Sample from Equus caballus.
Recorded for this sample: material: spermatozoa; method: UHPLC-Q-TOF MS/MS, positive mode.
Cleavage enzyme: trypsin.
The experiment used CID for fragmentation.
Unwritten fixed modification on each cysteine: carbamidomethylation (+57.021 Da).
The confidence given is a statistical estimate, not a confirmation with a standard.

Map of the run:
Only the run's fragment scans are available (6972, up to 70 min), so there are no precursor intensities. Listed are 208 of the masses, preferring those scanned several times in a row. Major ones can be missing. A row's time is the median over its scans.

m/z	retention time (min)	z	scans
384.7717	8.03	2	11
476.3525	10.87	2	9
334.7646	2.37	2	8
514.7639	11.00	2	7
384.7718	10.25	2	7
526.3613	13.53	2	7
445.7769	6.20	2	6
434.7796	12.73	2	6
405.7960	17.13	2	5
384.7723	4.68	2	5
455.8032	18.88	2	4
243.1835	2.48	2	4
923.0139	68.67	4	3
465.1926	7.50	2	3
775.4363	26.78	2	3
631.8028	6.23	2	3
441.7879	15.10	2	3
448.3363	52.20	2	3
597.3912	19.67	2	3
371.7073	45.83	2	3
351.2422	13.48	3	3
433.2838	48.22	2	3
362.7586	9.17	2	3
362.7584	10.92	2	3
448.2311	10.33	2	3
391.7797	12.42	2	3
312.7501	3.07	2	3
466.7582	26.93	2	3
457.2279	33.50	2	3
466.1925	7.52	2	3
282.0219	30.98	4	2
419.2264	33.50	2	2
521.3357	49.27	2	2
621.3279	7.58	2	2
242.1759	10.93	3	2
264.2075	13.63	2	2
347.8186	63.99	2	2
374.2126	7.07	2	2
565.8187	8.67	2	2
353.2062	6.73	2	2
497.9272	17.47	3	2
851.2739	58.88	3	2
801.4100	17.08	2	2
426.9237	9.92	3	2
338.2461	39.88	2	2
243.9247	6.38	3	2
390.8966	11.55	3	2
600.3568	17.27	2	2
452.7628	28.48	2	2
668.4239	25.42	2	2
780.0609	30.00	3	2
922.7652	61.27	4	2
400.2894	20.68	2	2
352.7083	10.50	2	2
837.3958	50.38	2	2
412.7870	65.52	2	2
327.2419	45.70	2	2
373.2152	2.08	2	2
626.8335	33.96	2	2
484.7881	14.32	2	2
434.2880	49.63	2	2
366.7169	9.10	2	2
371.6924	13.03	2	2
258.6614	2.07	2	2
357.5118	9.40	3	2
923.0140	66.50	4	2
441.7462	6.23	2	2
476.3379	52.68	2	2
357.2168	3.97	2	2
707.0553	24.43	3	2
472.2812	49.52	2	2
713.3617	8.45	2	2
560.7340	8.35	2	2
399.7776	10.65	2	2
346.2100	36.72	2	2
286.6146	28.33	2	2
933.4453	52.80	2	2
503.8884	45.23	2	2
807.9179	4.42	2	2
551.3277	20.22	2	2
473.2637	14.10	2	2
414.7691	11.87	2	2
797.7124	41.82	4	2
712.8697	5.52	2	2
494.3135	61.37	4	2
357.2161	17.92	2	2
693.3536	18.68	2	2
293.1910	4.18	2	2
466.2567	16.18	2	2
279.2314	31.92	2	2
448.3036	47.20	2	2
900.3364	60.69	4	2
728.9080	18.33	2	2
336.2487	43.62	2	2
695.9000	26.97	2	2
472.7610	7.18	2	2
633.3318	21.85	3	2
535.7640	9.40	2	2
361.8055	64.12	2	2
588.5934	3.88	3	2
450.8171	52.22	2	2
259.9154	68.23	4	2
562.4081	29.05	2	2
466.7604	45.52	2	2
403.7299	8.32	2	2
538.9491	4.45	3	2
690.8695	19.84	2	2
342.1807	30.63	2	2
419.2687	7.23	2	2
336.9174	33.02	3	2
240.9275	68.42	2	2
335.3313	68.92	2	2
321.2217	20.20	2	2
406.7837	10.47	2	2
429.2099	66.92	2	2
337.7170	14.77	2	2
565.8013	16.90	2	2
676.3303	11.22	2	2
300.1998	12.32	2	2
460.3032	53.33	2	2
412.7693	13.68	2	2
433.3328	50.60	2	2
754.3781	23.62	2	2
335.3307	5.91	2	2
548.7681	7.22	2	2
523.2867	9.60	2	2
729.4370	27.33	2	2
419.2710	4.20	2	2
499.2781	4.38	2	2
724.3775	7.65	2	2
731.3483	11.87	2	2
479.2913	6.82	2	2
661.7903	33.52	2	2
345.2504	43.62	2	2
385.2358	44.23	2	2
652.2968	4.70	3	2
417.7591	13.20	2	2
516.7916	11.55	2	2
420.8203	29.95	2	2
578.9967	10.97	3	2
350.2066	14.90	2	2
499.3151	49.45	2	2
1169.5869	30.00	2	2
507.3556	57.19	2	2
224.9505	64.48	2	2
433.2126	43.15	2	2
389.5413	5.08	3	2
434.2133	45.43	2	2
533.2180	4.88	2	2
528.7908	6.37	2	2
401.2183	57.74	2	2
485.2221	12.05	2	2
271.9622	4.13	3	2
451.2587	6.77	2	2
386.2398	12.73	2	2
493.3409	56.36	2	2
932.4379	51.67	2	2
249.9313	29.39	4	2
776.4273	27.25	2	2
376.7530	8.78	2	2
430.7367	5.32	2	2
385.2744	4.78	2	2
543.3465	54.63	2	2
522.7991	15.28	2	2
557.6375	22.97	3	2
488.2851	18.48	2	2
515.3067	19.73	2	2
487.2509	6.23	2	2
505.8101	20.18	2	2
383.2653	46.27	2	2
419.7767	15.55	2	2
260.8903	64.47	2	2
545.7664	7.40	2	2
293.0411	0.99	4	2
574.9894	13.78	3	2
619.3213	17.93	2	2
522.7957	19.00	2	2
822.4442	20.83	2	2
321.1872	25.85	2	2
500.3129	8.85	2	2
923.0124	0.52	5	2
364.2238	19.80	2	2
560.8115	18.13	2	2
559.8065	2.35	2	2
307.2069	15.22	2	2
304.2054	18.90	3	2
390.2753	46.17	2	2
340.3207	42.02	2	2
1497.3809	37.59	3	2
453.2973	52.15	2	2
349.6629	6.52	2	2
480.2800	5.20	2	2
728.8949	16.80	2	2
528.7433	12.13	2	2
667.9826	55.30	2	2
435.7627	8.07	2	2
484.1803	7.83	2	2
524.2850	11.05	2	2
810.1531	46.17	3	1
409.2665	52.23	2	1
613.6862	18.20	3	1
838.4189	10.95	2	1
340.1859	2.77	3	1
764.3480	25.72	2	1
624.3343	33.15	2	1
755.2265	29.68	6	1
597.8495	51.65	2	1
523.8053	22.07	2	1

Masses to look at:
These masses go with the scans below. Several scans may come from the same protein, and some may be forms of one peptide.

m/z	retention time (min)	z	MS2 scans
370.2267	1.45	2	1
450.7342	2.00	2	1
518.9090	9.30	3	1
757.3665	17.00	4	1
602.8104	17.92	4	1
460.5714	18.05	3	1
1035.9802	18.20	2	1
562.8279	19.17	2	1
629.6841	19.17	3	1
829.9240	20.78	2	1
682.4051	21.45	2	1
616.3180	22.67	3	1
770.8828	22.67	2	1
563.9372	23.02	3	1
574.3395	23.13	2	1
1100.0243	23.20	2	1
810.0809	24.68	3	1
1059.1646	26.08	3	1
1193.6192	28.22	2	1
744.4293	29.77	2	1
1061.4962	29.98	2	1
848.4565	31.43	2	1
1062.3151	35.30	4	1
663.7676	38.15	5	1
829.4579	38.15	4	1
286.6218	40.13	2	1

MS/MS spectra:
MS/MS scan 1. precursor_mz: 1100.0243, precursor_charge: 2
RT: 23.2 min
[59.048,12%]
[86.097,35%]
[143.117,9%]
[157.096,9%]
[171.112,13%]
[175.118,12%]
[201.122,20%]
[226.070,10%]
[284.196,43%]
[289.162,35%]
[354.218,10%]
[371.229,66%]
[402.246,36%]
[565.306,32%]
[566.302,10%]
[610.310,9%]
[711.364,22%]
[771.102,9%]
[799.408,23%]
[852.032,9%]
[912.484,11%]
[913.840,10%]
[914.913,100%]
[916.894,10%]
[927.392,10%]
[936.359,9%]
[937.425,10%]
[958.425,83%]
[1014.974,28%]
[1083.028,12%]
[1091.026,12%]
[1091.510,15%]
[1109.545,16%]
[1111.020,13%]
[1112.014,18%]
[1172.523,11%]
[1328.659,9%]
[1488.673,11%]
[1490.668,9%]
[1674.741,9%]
Peak labels:
175.12 y1
289.16 y2
402.25 y3
565.31 y4
799.41 y6
912.48 y7
1328.66 y11
1488.67 y12
1674.74 y14
914.91 y16++
1014.97 y18++
171.11 b2
284.20 b3
371.23 b4
711.36 b8
958.43 b10
1172.52 b12
143.12 a2
1091.03 precursor-H2O++
1091.51 precursor-NH3++
201.12 internal IS
86.10 L/I immonium
Top hit: AVISPGGECSVDDLSFYINR
Assignment confidence: very high
From: A-kinase anchoring protein 4 (AKAP4, F6Y5Z4)

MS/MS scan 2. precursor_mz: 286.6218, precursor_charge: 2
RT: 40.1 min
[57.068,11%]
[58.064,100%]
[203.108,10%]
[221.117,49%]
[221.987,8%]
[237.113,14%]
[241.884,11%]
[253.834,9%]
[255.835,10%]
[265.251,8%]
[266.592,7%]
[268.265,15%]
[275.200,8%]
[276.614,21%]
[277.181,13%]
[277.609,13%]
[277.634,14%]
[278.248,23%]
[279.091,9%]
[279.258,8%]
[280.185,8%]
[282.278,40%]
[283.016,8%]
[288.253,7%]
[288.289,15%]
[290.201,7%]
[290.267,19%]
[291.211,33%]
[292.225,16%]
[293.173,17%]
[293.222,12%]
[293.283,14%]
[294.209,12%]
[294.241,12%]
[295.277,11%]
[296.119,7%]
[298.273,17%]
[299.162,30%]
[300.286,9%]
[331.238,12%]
Peak labels: no assignments
Top hit: no confident match

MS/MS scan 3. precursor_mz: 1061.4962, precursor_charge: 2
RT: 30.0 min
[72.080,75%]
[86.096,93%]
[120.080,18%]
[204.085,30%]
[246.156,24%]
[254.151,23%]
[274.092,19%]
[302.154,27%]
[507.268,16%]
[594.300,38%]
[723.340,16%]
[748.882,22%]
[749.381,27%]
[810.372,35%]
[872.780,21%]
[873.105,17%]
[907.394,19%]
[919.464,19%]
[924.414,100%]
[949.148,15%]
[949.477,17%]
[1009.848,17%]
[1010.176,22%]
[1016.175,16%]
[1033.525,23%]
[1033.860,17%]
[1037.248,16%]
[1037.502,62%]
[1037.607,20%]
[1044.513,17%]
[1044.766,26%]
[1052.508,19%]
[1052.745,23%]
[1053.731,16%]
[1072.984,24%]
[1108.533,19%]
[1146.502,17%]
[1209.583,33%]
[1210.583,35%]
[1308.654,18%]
Peak labels:
1146.50 y10
302.15 b3
594.30 y5-NH3
1052.51 precursor-H2O++
72.08 V immonium
86.10 L/I immonium
120.08 F immonium
Top hit: GLMVYANQVASDMMFSVMK
Assignment confidence: low
From: A-kinase anchoring protein 4 (AKAP4, F6Y5Z4), if the peptide is right

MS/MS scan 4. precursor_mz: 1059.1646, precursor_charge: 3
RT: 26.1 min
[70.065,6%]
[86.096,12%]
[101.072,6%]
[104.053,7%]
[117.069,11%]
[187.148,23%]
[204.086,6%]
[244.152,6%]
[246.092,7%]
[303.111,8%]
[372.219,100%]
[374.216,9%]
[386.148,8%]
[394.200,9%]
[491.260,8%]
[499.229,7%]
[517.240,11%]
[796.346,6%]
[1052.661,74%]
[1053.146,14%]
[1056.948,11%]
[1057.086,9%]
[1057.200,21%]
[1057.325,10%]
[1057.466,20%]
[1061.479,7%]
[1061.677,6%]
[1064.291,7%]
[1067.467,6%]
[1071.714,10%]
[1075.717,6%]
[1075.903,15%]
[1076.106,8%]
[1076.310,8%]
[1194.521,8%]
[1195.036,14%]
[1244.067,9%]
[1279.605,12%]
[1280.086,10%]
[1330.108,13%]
Peak labels:
491.26 y4
1194.52 y21++
1244.07 y22++
1279.61 y23++
1330.11 y24++
246.09 b2
303.11 b3
517.24 b5
386.15 b4-H2O
499.23 b5-H2O
1053.15 precursor-H2O+++
70.07 P immonium
86.10 L/I immonium
104.05 M immonium
Top hit: MNGTLTAVESFLTVHSGPEGMCIHDGTWK
Assignment confidence: high
From: Saccharopine dehydrogenase-like oxidoreductase (SCCPDH, F6VHF2)

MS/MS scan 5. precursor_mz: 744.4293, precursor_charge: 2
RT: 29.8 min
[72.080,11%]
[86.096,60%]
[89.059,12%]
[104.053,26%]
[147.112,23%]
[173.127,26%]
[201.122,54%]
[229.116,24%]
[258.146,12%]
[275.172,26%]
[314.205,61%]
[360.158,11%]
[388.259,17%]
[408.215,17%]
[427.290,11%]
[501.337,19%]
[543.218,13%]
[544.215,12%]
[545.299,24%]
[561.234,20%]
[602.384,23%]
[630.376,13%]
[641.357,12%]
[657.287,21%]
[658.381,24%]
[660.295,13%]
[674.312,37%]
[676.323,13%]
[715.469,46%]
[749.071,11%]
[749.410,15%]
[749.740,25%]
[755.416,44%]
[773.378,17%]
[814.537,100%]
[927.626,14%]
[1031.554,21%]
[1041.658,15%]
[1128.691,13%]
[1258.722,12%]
Peak labels:
147.11 y1
275.17 y2
388.26 y3
501.34 y4
602.38 y5
715.47 y6
814.54 y7
927.63 y8
1041.66 y9
1128.69 y10
630.38 y11++
229.12 b2
360.16 b3
561.23 b5
674.31 b6
773.38 b7
258.15 y2-NH3
543.22 b5-H2O
544.22 b5-NH3
657.29 b6-NH3
201.12 a2
314.21 internal VLT
427.29 internal IVLT
72.08 V immonium
86.10 L/I immonium
104.05 M immonium
Top hit: LDMSNIVLTLIQK
Assignment confidence: very high
From: A-kinase anchoring protein 4 (AKAP4, F6Y5Z4)

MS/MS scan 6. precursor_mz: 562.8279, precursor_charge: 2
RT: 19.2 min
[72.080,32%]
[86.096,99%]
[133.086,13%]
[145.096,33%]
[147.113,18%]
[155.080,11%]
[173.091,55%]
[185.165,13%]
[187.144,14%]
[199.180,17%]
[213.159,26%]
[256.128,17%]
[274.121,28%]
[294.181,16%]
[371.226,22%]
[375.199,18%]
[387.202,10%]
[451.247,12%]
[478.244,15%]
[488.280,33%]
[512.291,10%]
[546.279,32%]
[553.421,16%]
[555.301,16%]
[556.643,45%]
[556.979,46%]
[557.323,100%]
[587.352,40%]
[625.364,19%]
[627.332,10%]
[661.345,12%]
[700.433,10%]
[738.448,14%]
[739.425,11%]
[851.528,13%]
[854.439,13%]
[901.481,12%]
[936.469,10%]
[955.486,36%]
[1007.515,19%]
Peak labels:
147.11 y1
625.36 y7
738.45 y8
851.53 y9
274.12 b2
387.20 b3
72.08 V immonium
86.10 L/I immonium
Top hit: ICILGPPAVGK
Assignment confidence: high
From: Adenylate kinase 7 (AK7, A0A5F5PQX6)

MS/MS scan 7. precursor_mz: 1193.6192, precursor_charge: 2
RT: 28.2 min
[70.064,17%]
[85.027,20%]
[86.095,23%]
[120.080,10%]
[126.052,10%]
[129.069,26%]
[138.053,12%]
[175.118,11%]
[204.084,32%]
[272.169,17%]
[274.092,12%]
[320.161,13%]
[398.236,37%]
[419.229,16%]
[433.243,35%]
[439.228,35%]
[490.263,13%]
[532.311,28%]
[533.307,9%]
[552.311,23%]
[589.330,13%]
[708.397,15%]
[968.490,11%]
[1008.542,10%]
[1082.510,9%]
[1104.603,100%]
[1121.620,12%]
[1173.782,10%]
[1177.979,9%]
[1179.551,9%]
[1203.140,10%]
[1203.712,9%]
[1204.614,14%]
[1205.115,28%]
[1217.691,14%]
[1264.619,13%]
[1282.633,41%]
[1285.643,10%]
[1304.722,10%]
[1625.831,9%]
Peak labels:
175.12 y1
439.23 y3
552.31 y4
708.40 y6
1104.60 y10
1217.69 y11
1304.72 y12
320.16 b3
433.24 b4
532.31 b5
589.33 b6
1082.51 b11
1282.63 b13
968.49 y19-H2O++
1264.62 b13-H2O
70.06 P immonium
86.10 L/I immonium
120.08 F immonium
Top hit: GVYIVGSSGFDSIPADLGVIYTR
Assignment confidence: very high
From: Saccharopine dehydrogenase-like oxidoreductase (SCCPDH, F6VHF2)

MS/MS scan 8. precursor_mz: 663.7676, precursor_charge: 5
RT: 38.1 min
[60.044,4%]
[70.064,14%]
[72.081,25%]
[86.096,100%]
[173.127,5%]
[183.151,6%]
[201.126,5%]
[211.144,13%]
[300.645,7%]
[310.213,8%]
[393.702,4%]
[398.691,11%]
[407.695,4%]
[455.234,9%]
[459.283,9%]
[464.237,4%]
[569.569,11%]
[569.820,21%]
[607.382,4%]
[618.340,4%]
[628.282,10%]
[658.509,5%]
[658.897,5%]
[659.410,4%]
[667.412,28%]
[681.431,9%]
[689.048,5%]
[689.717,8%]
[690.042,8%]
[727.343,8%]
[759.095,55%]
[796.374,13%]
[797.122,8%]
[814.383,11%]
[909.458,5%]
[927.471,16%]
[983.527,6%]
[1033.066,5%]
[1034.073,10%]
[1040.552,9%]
Peak labels:
983.53 y16++
1033.07 y17++
689.05 y17+++
759.10 y19+++
628.28 b6
727.34 b7
814.38 b8
407.70 b8++
927.47 b9
464.24 b9++
1040.55 b10
796.37 b8-H2O
398.69 b8-H2O++
909.46 b9-H2O
455.23 b9-H2O++
183.15 internal IP-CO
211.14 internal IP
310.21 internal PIV
60.04 S immonium
70.06 P immonium
72.08 V immonium
86.10 L/I immonium
Top hit: NHYGGVVSLIPIVLDLMKEWIAHSEKLPR
Assignment confidence: high
From: Sperm acrosome associated 9 (SPACA9, F6V308)

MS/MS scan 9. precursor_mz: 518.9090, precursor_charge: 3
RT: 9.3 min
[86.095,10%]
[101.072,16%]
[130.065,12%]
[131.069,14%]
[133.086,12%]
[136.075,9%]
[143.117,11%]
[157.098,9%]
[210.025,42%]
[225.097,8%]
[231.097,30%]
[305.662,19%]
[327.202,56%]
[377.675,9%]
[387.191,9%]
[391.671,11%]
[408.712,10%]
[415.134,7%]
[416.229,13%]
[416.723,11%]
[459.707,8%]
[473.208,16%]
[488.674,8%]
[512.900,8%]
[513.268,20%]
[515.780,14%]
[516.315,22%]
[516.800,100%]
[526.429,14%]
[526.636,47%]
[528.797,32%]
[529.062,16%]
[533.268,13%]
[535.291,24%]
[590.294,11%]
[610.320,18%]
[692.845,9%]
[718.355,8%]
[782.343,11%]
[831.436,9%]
Peak labels:
513.27 y5
610.32 y6
305.66 y6++
387.19 y7++
782.34 b6
391.67 b6++
473.21 b7++
512.90 precursor-H2O+++
86.10 L/I immonium
136.08 Y immonium
Top hit: CFHHSIYPPPGDK
Assignment confidence: high
From: A-kinase anchoring protein 4 (AKAP4, F6Y5Z4)

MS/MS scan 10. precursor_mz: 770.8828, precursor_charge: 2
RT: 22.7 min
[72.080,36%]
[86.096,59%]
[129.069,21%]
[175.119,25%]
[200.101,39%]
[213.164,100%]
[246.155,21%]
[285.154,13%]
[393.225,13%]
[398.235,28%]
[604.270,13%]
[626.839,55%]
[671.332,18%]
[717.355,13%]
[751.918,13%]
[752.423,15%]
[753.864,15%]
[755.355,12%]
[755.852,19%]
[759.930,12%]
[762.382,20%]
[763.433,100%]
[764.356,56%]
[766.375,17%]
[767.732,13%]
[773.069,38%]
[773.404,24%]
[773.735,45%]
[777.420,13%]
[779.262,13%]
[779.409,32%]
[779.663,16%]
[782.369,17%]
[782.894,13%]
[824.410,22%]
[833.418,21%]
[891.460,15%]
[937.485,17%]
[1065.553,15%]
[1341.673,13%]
Peak labels:
175.12 y1
246.16 y2
393.23 y3
824.41 y7
937.49 y8
1065.55 y9
1341.67 y11
671.33 y11++
200.10 b2
604.27 b5
717.36 b6
762.38 precursor-NH3++
86.10 L/I immonium
Top hit: AQFEQLCASLFAR
Assignment confidence: very high
From: Heat shock 70 kDa protein 4L (HSPA4L, A0A9L0R8B3)

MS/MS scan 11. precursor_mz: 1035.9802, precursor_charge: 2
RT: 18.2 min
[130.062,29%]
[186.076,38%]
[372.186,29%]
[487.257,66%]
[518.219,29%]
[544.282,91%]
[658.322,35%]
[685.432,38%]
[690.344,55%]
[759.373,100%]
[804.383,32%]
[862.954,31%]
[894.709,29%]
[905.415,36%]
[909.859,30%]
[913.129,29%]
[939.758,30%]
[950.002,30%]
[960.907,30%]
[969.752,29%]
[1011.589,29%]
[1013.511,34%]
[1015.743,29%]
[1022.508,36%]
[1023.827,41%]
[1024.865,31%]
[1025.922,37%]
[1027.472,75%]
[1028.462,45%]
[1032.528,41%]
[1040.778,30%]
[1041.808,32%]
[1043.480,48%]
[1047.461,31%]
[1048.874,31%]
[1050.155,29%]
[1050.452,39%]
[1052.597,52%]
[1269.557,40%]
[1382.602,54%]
Peak labels:
487.26 y4
544.28 y5
658.32 y6
759.37 y7
690.34 b6
804.38 b7
1050.45 b9
1027.47 precursor-NH3++
372.19 internal VTNG
Top hit: VYADQLNMDYVTNGPQSR
Assignment confidence: high
From: A-kinase anchoring protein 4 (AKAP4, F6Y5Z4)

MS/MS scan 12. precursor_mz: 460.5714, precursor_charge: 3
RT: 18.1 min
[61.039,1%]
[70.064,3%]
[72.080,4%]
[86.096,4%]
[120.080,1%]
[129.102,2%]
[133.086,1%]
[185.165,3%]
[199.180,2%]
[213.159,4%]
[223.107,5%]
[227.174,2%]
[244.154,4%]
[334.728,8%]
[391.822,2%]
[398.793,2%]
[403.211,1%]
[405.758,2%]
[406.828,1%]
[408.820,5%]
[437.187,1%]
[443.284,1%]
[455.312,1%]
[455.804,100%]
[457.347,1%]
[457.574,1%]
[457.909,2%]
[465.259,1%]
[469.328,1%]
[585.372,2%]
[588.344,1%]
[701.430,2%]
Peak labels:
403.21 y3
585.37 b5
70.06 P immonium
72.08 V immonium
86.10 L/I immonium
120.08 F immonium
Top hit: VKPFICTMPMR
Assignment confidence: low
From: Cilia and flagella associated protein 20 (CFAP20, F7C1L3), if the peptide is right

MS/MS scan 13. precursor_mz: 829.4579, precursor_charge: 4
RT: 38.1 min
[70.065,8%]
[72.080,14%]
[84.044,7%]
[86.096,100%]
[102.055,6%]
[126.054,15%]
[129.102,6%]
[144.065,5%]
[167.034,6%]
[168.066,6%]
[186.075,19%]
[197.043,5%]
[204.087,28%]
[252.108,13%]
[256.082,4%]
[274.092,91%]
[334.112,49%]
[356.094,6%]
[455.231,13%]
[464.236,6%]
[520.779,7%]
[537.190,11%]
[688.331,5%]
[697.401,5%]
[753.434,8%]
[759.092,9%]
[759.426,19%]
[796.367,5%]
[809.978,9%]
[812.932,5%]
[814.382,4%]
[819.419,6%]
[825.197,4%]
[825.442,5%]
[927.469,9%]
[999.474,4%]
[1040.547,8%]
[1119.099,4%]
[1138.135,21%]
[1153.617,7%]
Same neutral mass as scan 8, at another charge and at about the same time. Shared peaks include that scan's b8, b9, b9++, b10 and y19+++.
Peak labels:
812.93 y13++
1138.14 y19++
759.09 y19+++
252.11 b2
814.38 b8
927.47 b9
464.24 b9++
1040.55 b10
520.78 b10++
796.37 b8-H2O
455.23 b9-H2O++
825.20 precursor-NH3++++
70.07 P immonium
72.08 V immonium
84.04 E-H2O immonium
86.10 L/I immonium
102.06 E immonium
759.43 y19+++ isotope
825.44 precursor-NH3++++ isotope
Top hit: NHYGGVVSLIPIVLDLMKEWIAHSEKLPR
Assignment confidence: low
From: Sperm acrosome associated 9 (SPACA9, F6V308), if the peptide is right

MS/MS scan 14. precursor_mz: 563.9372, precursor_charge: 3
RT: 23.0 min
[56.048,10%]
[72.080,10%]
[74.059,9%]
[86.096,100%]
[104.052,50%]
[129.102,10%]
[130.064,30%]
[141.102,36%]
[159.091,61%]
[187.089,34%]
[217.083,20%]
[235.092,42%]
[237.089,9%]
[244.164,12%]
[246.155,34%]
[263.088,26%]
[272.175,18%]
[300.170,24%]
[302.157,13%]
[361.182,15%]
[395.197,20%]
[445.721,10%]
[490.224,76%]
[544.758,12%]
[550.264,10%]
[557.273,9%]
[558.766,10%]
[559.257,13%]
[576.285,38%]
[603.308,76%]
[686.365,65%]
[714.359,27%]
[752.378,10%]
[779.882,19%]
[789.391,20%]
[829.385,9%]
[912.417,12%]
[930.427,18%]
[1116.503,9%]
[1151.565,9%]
Peak labels:
74.06 y1++
1151.57 y9
576.29 y9++
714.36 y11++
779.88 y12++
263.09 b2
129.10 y1-H2O
235.09 a2
86.10 L/I immonium
104.05 M immonium
159.09 W immonium
Top hit: MMYIPHWINPEMK
Assignment confidence: high
From: SPATA31-like domain-containing protein (A0A5F5PL06)

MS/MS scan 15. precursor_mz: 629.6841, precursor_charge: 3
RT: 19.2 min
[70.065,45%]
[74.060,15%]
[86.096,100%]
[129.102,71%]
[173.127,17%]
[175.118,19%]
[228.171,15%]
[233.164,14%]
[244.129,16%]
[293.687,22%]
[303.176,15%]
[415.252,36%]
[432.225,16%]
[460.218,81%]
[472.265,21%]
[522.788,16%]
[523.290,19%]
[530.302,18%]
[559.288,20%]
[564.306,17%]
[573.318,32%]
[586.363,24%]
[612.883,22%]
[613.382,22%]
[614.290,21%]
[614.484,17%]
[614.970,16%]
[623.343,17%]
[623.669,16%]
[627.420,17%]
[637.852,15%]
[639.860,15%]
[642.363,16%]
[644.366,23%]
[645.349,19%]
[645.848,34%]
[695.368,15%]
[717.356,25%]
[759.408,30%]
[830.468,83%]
Peak labels:
175.12 y1
586.36 y5
293.69 y5++
623.34 y11++
228.17 b2
623.67 precursor-H2O+++
70.07 P immonium
86.10 L/I immonium
Top hit: VKDLEGMISSQIPSVKR
Assignment confidence: high
From: Transmembrane and coiled-coil domains 2 (TMCO2, A0A3Q2IA66)

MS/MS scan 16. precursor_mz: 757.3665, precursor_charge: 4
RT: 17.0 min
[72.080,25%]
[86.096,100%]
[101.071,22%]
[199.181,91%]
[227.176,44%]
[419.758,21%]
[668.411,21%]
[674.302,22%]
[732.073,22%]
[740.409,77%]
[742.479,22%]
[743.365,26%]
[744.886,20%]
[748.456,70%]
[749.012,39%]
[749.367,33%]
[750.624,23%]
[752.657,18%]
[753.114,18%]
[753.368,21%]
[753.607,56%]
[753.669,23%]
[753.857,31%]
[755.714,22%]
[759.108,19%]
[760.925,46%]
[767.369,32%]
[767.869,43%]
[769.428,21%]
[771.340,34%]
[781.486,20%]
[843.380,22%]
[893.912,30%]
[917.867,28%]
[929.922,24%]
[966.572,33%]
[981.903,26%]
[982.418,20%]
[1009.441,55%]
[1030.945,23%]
Peak labels:
1030.95 y16++
668.41 b6
781.49 b7
419.76 b8++
966.57 b9
753.11 precursor-NH3++++
72.08 V immonium
86.10 L/I immonium
101.07 Q immonium
753.37 precursor-NH3++++ isotope
Top hit: IRPITSIGQVQNYMEHHCNNSTDRR
Assignment confidence: low
From: Sperm acrosome associated 9 (SPACA9, F6V308), if the peptide is right

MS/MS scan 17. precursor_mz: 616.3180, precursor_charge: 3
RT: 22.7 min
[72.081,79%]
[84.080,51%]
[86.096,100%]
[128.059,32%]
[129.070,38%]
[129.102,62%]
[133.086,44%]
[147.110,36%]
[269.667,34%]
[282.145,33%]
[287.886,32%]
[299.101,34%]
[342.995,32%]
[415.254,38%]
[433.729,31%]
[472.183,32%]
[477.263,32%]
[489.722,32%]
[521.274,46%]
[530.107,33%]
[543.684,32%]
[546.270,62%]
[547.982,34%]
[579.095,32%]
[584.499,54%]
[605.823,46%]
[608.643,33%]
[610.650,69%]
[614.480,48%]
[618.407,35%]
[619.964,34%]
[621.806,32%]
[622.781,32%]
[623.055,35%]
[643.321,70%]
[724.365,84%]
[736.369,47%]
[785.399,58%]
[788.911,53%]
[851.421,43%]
Peak labels:
643.32 y5
521.27 y9++
724.37 y13++
489.72 b10++
546.27 b11++
785.40 b15++
129.10 y1-H2O
72.08 V immonium
84.08 K-NH3 immonium
86.10 L/I immonium
Top hit: AAEKGYSVGDLLHEVMK
Assignment confidence: high
From: A-kinase anchoring protein 4 (AKAP4, F6Y5Z4)

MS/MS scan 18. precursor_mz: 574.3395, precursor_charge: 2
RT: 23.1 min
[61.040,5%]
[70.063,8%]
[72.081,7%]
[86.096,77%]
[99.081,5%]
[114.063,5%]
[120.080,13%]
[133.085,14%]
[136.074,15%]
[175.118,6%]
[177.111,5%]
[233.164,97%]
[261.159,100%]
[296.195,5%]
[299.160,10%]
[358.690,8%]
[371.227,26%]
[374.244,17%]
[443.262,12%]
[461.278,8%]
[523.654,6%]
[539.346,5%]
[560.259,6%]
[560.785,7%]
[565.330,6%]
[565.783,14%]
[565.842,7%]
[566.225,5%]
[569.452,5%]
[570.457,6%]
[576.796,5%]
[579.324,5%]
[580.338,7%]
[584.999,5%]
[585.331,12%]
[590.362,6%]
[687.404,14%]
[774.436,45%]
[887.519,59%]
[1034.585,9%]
Peak labels:
687.40 y6
774.44 y7
887.52 y8
1034.59 y9
261.16 b2
374.24 b3
461.28 b4
443.26 b4-H2O
233.16 a2
565.33 precursor-H2O++
371.23 internal LSLG
86.10 L/I immonium
120.08 F immonium
Top hit: LFLSLGLQEK
Assignment confidence: high
From: Transmembrane and coiled-coil domains 2 (TMCO2, A0A3Q2IA66)

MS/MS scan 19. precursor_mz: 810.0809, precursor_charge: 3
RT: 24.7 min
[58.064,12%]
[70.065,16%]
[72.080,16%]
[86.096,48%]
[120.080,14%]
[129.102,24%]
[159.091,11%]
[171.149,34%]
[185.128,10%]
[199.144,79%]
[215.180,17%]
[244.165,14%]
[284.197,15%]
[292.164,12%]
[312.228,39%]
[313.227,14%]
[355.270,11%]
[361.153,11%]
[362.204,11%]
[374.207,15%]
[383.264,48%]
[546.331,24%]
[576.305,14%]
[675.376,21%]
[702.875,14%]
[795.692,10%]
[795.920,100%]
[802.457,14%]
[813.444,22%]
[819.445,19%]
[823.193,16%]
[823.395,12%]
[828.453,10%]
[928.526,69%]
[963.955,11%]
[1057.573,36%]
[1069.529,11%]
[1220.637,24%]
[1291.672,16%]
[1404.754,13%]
Peak labels:
292.16 b2
86.10 L/I immonium
120.08 F immonium
Top hit: YKLFQQQQFTFIAALEHCR
Assignment confidence: low
From: Sperm acrosome associated 9 (SPACA9, F6V308), if the peptide is right

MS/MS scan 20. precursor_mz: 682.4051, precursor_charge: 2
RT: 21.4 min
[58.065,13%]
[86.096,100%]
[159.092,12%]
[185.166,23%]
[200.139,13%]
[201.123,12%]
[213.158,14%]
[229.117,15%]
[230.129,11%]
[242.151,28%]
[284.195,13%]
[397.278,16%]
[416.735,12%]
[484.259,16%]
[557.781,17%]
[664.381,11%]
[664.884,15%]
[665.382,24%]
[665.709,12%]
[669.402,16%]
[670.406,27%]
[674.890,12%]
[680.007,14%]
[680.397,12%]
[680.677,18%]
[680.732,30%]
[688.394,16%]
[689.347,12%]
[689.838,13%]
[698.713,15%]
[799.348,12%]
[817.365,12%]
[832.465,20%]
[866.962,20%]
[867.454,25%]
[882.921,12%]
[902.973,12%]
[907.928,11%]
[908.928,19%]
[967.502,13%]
Peak labels:
284.20 b3
397.28 b4
86.10 L/I immonium
Top hit: GLILLVQSHLDR
Assignment confidence: low
From: SPATA31-like domain-containing protein (A0A9L0TAZ4), if the peptide is right

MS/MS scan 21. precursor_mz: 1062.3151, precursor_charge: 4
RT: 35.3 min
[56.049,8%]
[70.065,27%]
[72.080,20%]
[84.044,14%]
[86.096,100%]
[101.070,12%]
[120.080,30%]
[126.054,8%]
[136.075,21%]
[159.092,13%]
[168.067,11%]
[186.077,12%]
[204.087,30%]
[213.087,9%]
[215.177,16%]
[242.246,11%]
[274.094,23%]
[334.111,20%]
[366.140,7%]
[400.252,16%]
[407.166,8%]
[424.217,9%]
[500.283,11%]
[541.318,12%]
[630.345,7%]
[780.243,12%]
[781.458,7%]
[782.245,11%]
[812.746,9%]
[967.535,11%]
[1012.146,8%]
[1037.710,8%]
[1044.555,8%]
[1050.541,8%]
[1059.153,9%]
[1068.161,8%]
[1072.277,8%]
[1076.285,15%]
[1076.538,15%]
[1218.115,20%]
Peak labels:
630.35 y6
1218.12 y22++
781.46 b7
967.54 b8
424.22 b4-NH3
101.07 a1
70.07 P immonium
72.08 V immonium
84.04 E-H2O immonium
86.10 L/I immonium
120.08 F immonium
136.08 Y immonium
159.09 W immonium
Top hit: QLQAVLQWIAASQFNIPTLYFLGDDDGQLEKLPEVSAK
Assignment confidence: low
From: A-kinase anchoring protein 4 (AKAP4, F6Y5Z4), if the peptide is right

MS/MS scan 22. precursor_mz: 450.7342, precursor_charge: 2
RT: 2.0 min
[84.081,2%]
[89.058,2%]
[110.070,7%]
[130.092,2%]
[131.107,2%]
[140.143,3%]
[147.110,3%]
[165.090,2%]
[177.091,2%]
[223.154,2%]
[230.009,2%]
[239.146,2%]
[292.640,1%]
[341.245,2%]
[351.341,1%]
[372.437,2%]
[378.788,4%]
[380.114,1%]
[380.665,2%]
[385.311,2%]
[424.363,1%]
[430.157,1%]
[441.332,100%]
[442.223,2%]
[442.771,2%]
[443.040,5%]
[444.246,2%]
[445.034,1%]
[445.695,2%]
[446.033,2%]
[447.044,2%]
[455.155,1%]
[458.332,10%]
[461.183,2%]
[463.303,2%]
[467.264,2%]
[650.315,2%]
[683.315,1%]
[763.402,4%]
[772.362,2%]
Peak labels:
147.11 y1
650.32 y6
763.40 y7
683.32 b6
223.15 a2
442.22 precursor-NH3++
84.08 K-NH3 immonium
110.07 H immonium
Top hit: HLEMTAAK
Assignment confidence: high
From: A-kinase anchoring protein 4 (AKAP4, F6Y5Z4)

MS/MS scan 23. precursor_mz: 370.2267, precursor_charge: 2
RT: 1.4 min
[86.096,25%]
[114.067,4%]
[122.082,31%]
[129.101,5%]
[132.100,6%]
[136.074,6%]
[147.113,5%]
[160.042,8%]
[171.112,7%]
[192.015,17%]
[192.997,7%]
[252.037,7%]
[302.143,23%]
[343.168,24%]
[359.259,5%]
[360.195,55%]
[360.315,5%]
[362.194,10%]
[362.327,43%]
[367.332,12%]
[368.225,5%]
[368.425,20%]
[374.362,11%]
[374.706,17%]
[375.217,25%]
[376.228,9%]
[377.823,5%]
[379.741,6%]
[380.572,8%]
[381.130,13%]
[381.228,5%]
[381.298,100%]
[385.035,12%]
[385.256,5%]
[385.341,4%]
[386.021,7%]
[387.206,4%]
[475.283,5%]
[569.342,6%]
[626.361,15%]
Peak labels:
147.11 y1
569.34 y5
626.36 y6
171.11 b2
129.10 y1-H2O
86.10 L/I immonium
Top hit: IGALTHK
Assignment confidence: high
From: Hydroxyacylglutathione hydrolase, mitochondrial (HAGH, F7A965)

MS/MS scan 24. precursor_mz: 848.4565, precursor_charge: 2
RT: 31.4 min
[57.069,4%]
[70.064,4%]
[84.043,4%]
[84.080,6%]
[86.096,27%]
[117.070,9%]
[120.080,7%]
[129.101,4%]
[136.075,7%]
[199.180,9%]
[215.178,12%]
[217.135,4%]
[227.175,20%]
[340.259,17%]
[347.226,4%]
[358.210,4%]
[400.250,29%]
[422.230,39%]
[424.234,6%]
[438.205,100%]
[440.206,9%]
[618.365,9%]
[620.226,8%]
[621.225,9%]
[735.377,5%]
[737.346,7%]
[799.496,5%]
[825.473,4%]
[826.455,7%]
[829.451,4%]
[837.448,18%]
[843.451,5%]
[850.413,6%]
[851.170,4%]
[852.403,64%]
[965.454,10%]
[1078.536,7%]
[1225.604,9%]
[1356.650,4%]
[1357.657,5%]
Peak labels:
347.23 y3
737.35 y6
965.45 y8
1078.54 y9
1225.60 y10
1356.65 y11
735.38 y12++
227.18 b2
340.26 b3
618.37 b5
129.10 y1-H2O
199.18 a2
84.04 E-H2O immonium
84.08 K-NH3 immonium
86.10 L/I immonium
120.08 F immonium
1357.66 y11 isotope
Top hit: ILLMFLDICTELSK
Assignment confidence: very high
From: Sperm acrosome associated 9 (SPACA9, F6V308)

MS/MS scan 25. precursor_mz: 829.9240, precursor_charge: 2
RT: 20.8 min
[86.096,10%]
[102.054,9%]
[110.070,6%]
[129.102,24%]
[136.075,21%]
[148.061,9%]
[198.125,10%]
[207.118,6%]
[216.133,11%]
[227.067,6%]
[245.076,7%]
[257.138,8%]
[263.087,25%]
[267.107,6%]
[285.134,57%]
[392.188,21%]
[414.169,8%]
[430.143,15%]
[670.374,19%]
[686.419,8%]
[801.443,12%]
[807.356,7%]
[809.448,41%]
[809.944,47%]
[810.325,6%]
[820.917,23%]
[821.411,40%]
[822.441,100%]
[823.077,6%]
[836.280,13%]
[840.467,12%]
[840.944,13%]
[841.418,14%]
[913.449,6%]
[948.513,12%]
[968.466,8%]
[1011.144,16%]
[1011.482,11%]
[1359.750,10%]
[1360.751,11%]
Peak labels:
129.10 y1-H2O
820.92 precursor-H2O++
821.41 precursor-NH3++
86.10 L/I immonium
110.07 H immonium
Top hit: QHSSSNMVIMLIGNK
Assignment confidence: low
From: a variant or close relative of RAB2A, member RAS oncogene family (RAB2A, A0A9L0T9H4), if the peptide is right

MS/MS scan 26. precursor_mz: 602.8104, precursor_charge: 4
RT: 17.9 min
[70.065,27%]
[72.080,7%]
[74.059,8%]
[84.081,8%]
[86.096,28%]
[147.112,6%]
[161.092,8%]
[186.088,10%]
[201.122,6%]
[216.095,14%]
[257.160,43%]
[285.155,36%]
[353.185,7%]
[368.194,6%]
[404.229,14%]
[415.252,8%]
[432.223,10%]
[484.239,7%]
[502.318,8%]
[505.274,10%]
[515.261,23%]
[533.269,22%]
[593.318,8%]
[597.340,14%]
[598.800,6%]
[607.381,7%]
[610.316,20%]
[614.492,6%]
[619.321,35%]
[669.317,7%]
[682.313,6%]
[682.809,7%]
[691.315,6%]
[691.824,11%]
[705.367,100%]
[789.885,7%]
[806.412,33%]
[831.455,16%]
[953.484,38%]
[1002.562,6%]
Peak labels:
147.11 y1
74.06 y1++
502.32 y4
831.46 y7
593.32 y11++
705.37 y13++
691.32 b12++
682.31 b12-H2O++
682.81 b12-NH3++
70.07 P immonium
72.08 V immonium
84.08 K-NH3 immonium
86.10 L/I immonium
Top hit: LCQHFEALHSGTPVTNNLLEK
Assignment confidence: high
From: Sperm acrosome associated 9 (SPACA9, F6V308)

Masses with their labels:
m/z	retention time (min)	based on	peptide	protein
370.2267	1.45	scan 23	IGALTHK	HAGH
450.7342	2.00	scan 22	HLEMTAAK	AKAP4
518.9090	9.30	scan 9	CFHHSIYPPPGDK	AKAP4
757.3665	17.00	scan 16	IRPITSIGQVQNYMEHHCNNSTDRR (uncertain)	SPACA9, if the peptide is right
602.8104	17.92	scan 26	LCQHFEALHSGTPVTNNLLEK	SPACA9
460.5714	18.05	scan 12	VKPFICTMPMR (uncertain)	CFAP20, if the peptide is right
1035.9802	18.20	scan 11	VYADQLNMDYVTNGPQSR	AKAP4
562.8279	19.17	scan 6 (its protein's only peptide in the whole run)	ICILGPPAVGK	AK7 (rests on one peptide)
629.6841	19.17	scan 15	VKDLEGMISSQIPSVKR	TMCO2
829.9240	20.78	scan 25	QHSSSNMVIMLIGNK (uncertain)	a variant or close relative of RAB2A, if the peptide is right
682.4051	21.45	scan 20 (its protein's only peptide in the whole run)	GLILLVQSHLDR (uncertain)	SPATA31-like domain-containing protein (A0A9L0TAZ4), if the peptide is right (rests on one peptide)
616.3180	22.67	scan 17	AAEKGYSVGDLLHEVMK	AKAP4
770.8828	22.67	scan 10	AQFEQLCASLFAR	HSPA4L
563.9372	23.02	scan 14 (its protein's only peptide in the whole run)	MMYIPHWINPEMK	SPATA31-like domain-containing protein (A0A5F5PL06) (rests on one peptide)
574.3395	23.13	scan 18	LFLSLGLQEK	TMCO2
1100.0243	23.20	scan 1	AVISPGGECSVDDLSFYINR	AKAP4
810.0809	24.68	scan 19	YKLFQQQQFTFIAALEHCR (uncertain)	SPACA9, if the peptide is right
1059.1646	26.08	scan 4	MNGTLTAVESFLTVHSGPEGMCIHDGTWK	SCCPDH
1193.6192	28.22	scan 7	GVYIVGSSGFDSIPADLGVIYTR	SCCPDH
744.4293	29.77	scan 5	LDMSNIVLTLIQK	AKAP4
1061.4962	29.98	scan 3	GLMVYANQVASDMMFSVMK (uncertain)	AKAP4, if the peptide is right
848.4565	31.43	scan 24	ILLMFLDICTELSK	SPACA9
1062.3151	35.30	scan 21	QLQAVLQWIAASQFNIPTLYFLGDDDGQLEKLPEVSAK (uncertain)	AKAP4, if the peptide is right
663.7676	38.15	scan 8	NHYGGVVSLIPIVLDLMKEWIAHSEKLPR	SPACA9
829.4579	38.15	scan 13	NHYGGVVSLIPIVLDLMKEWIAHSEKLPR (uncertain)	SPACA9, if the peptide is right
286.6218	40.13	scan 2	unlabelled	-

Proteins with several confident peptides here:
- Scans 1, 5, 9, 11, 17 and 22: 6 peptides of A-kinase anchoring protein 4 (AKAP4, F6Y5Z4). These scans cover residues 150-175, 196-215, 238-250, 616-628 and 805-821 of its 848 residues. Scans 3 and 21 may belong here too.
- Scans 4 and 7: 2 peptides of Saccharopine dehydrogenase-like oxidoreductase (SCCPDH, F6VHF2). These scans cover residues 280-302 and 305-333 of its 564 residues.
- Scans 8, 24 and 26: 3 peptides of Sperm acrosome associated 9 (SPACA9, F6V308). These scans cover residues 65-99 and 132-160 of its 226 residues. Scans 13, 16 and 19 may belong here too.
- Scans 15 and 18: 2 peptides of Transmembrane and coiled-coil domains 2 (TMCO2, A0A3Q2IA66). These scans cover residues 118-127 and 139-155 of its 183 residues.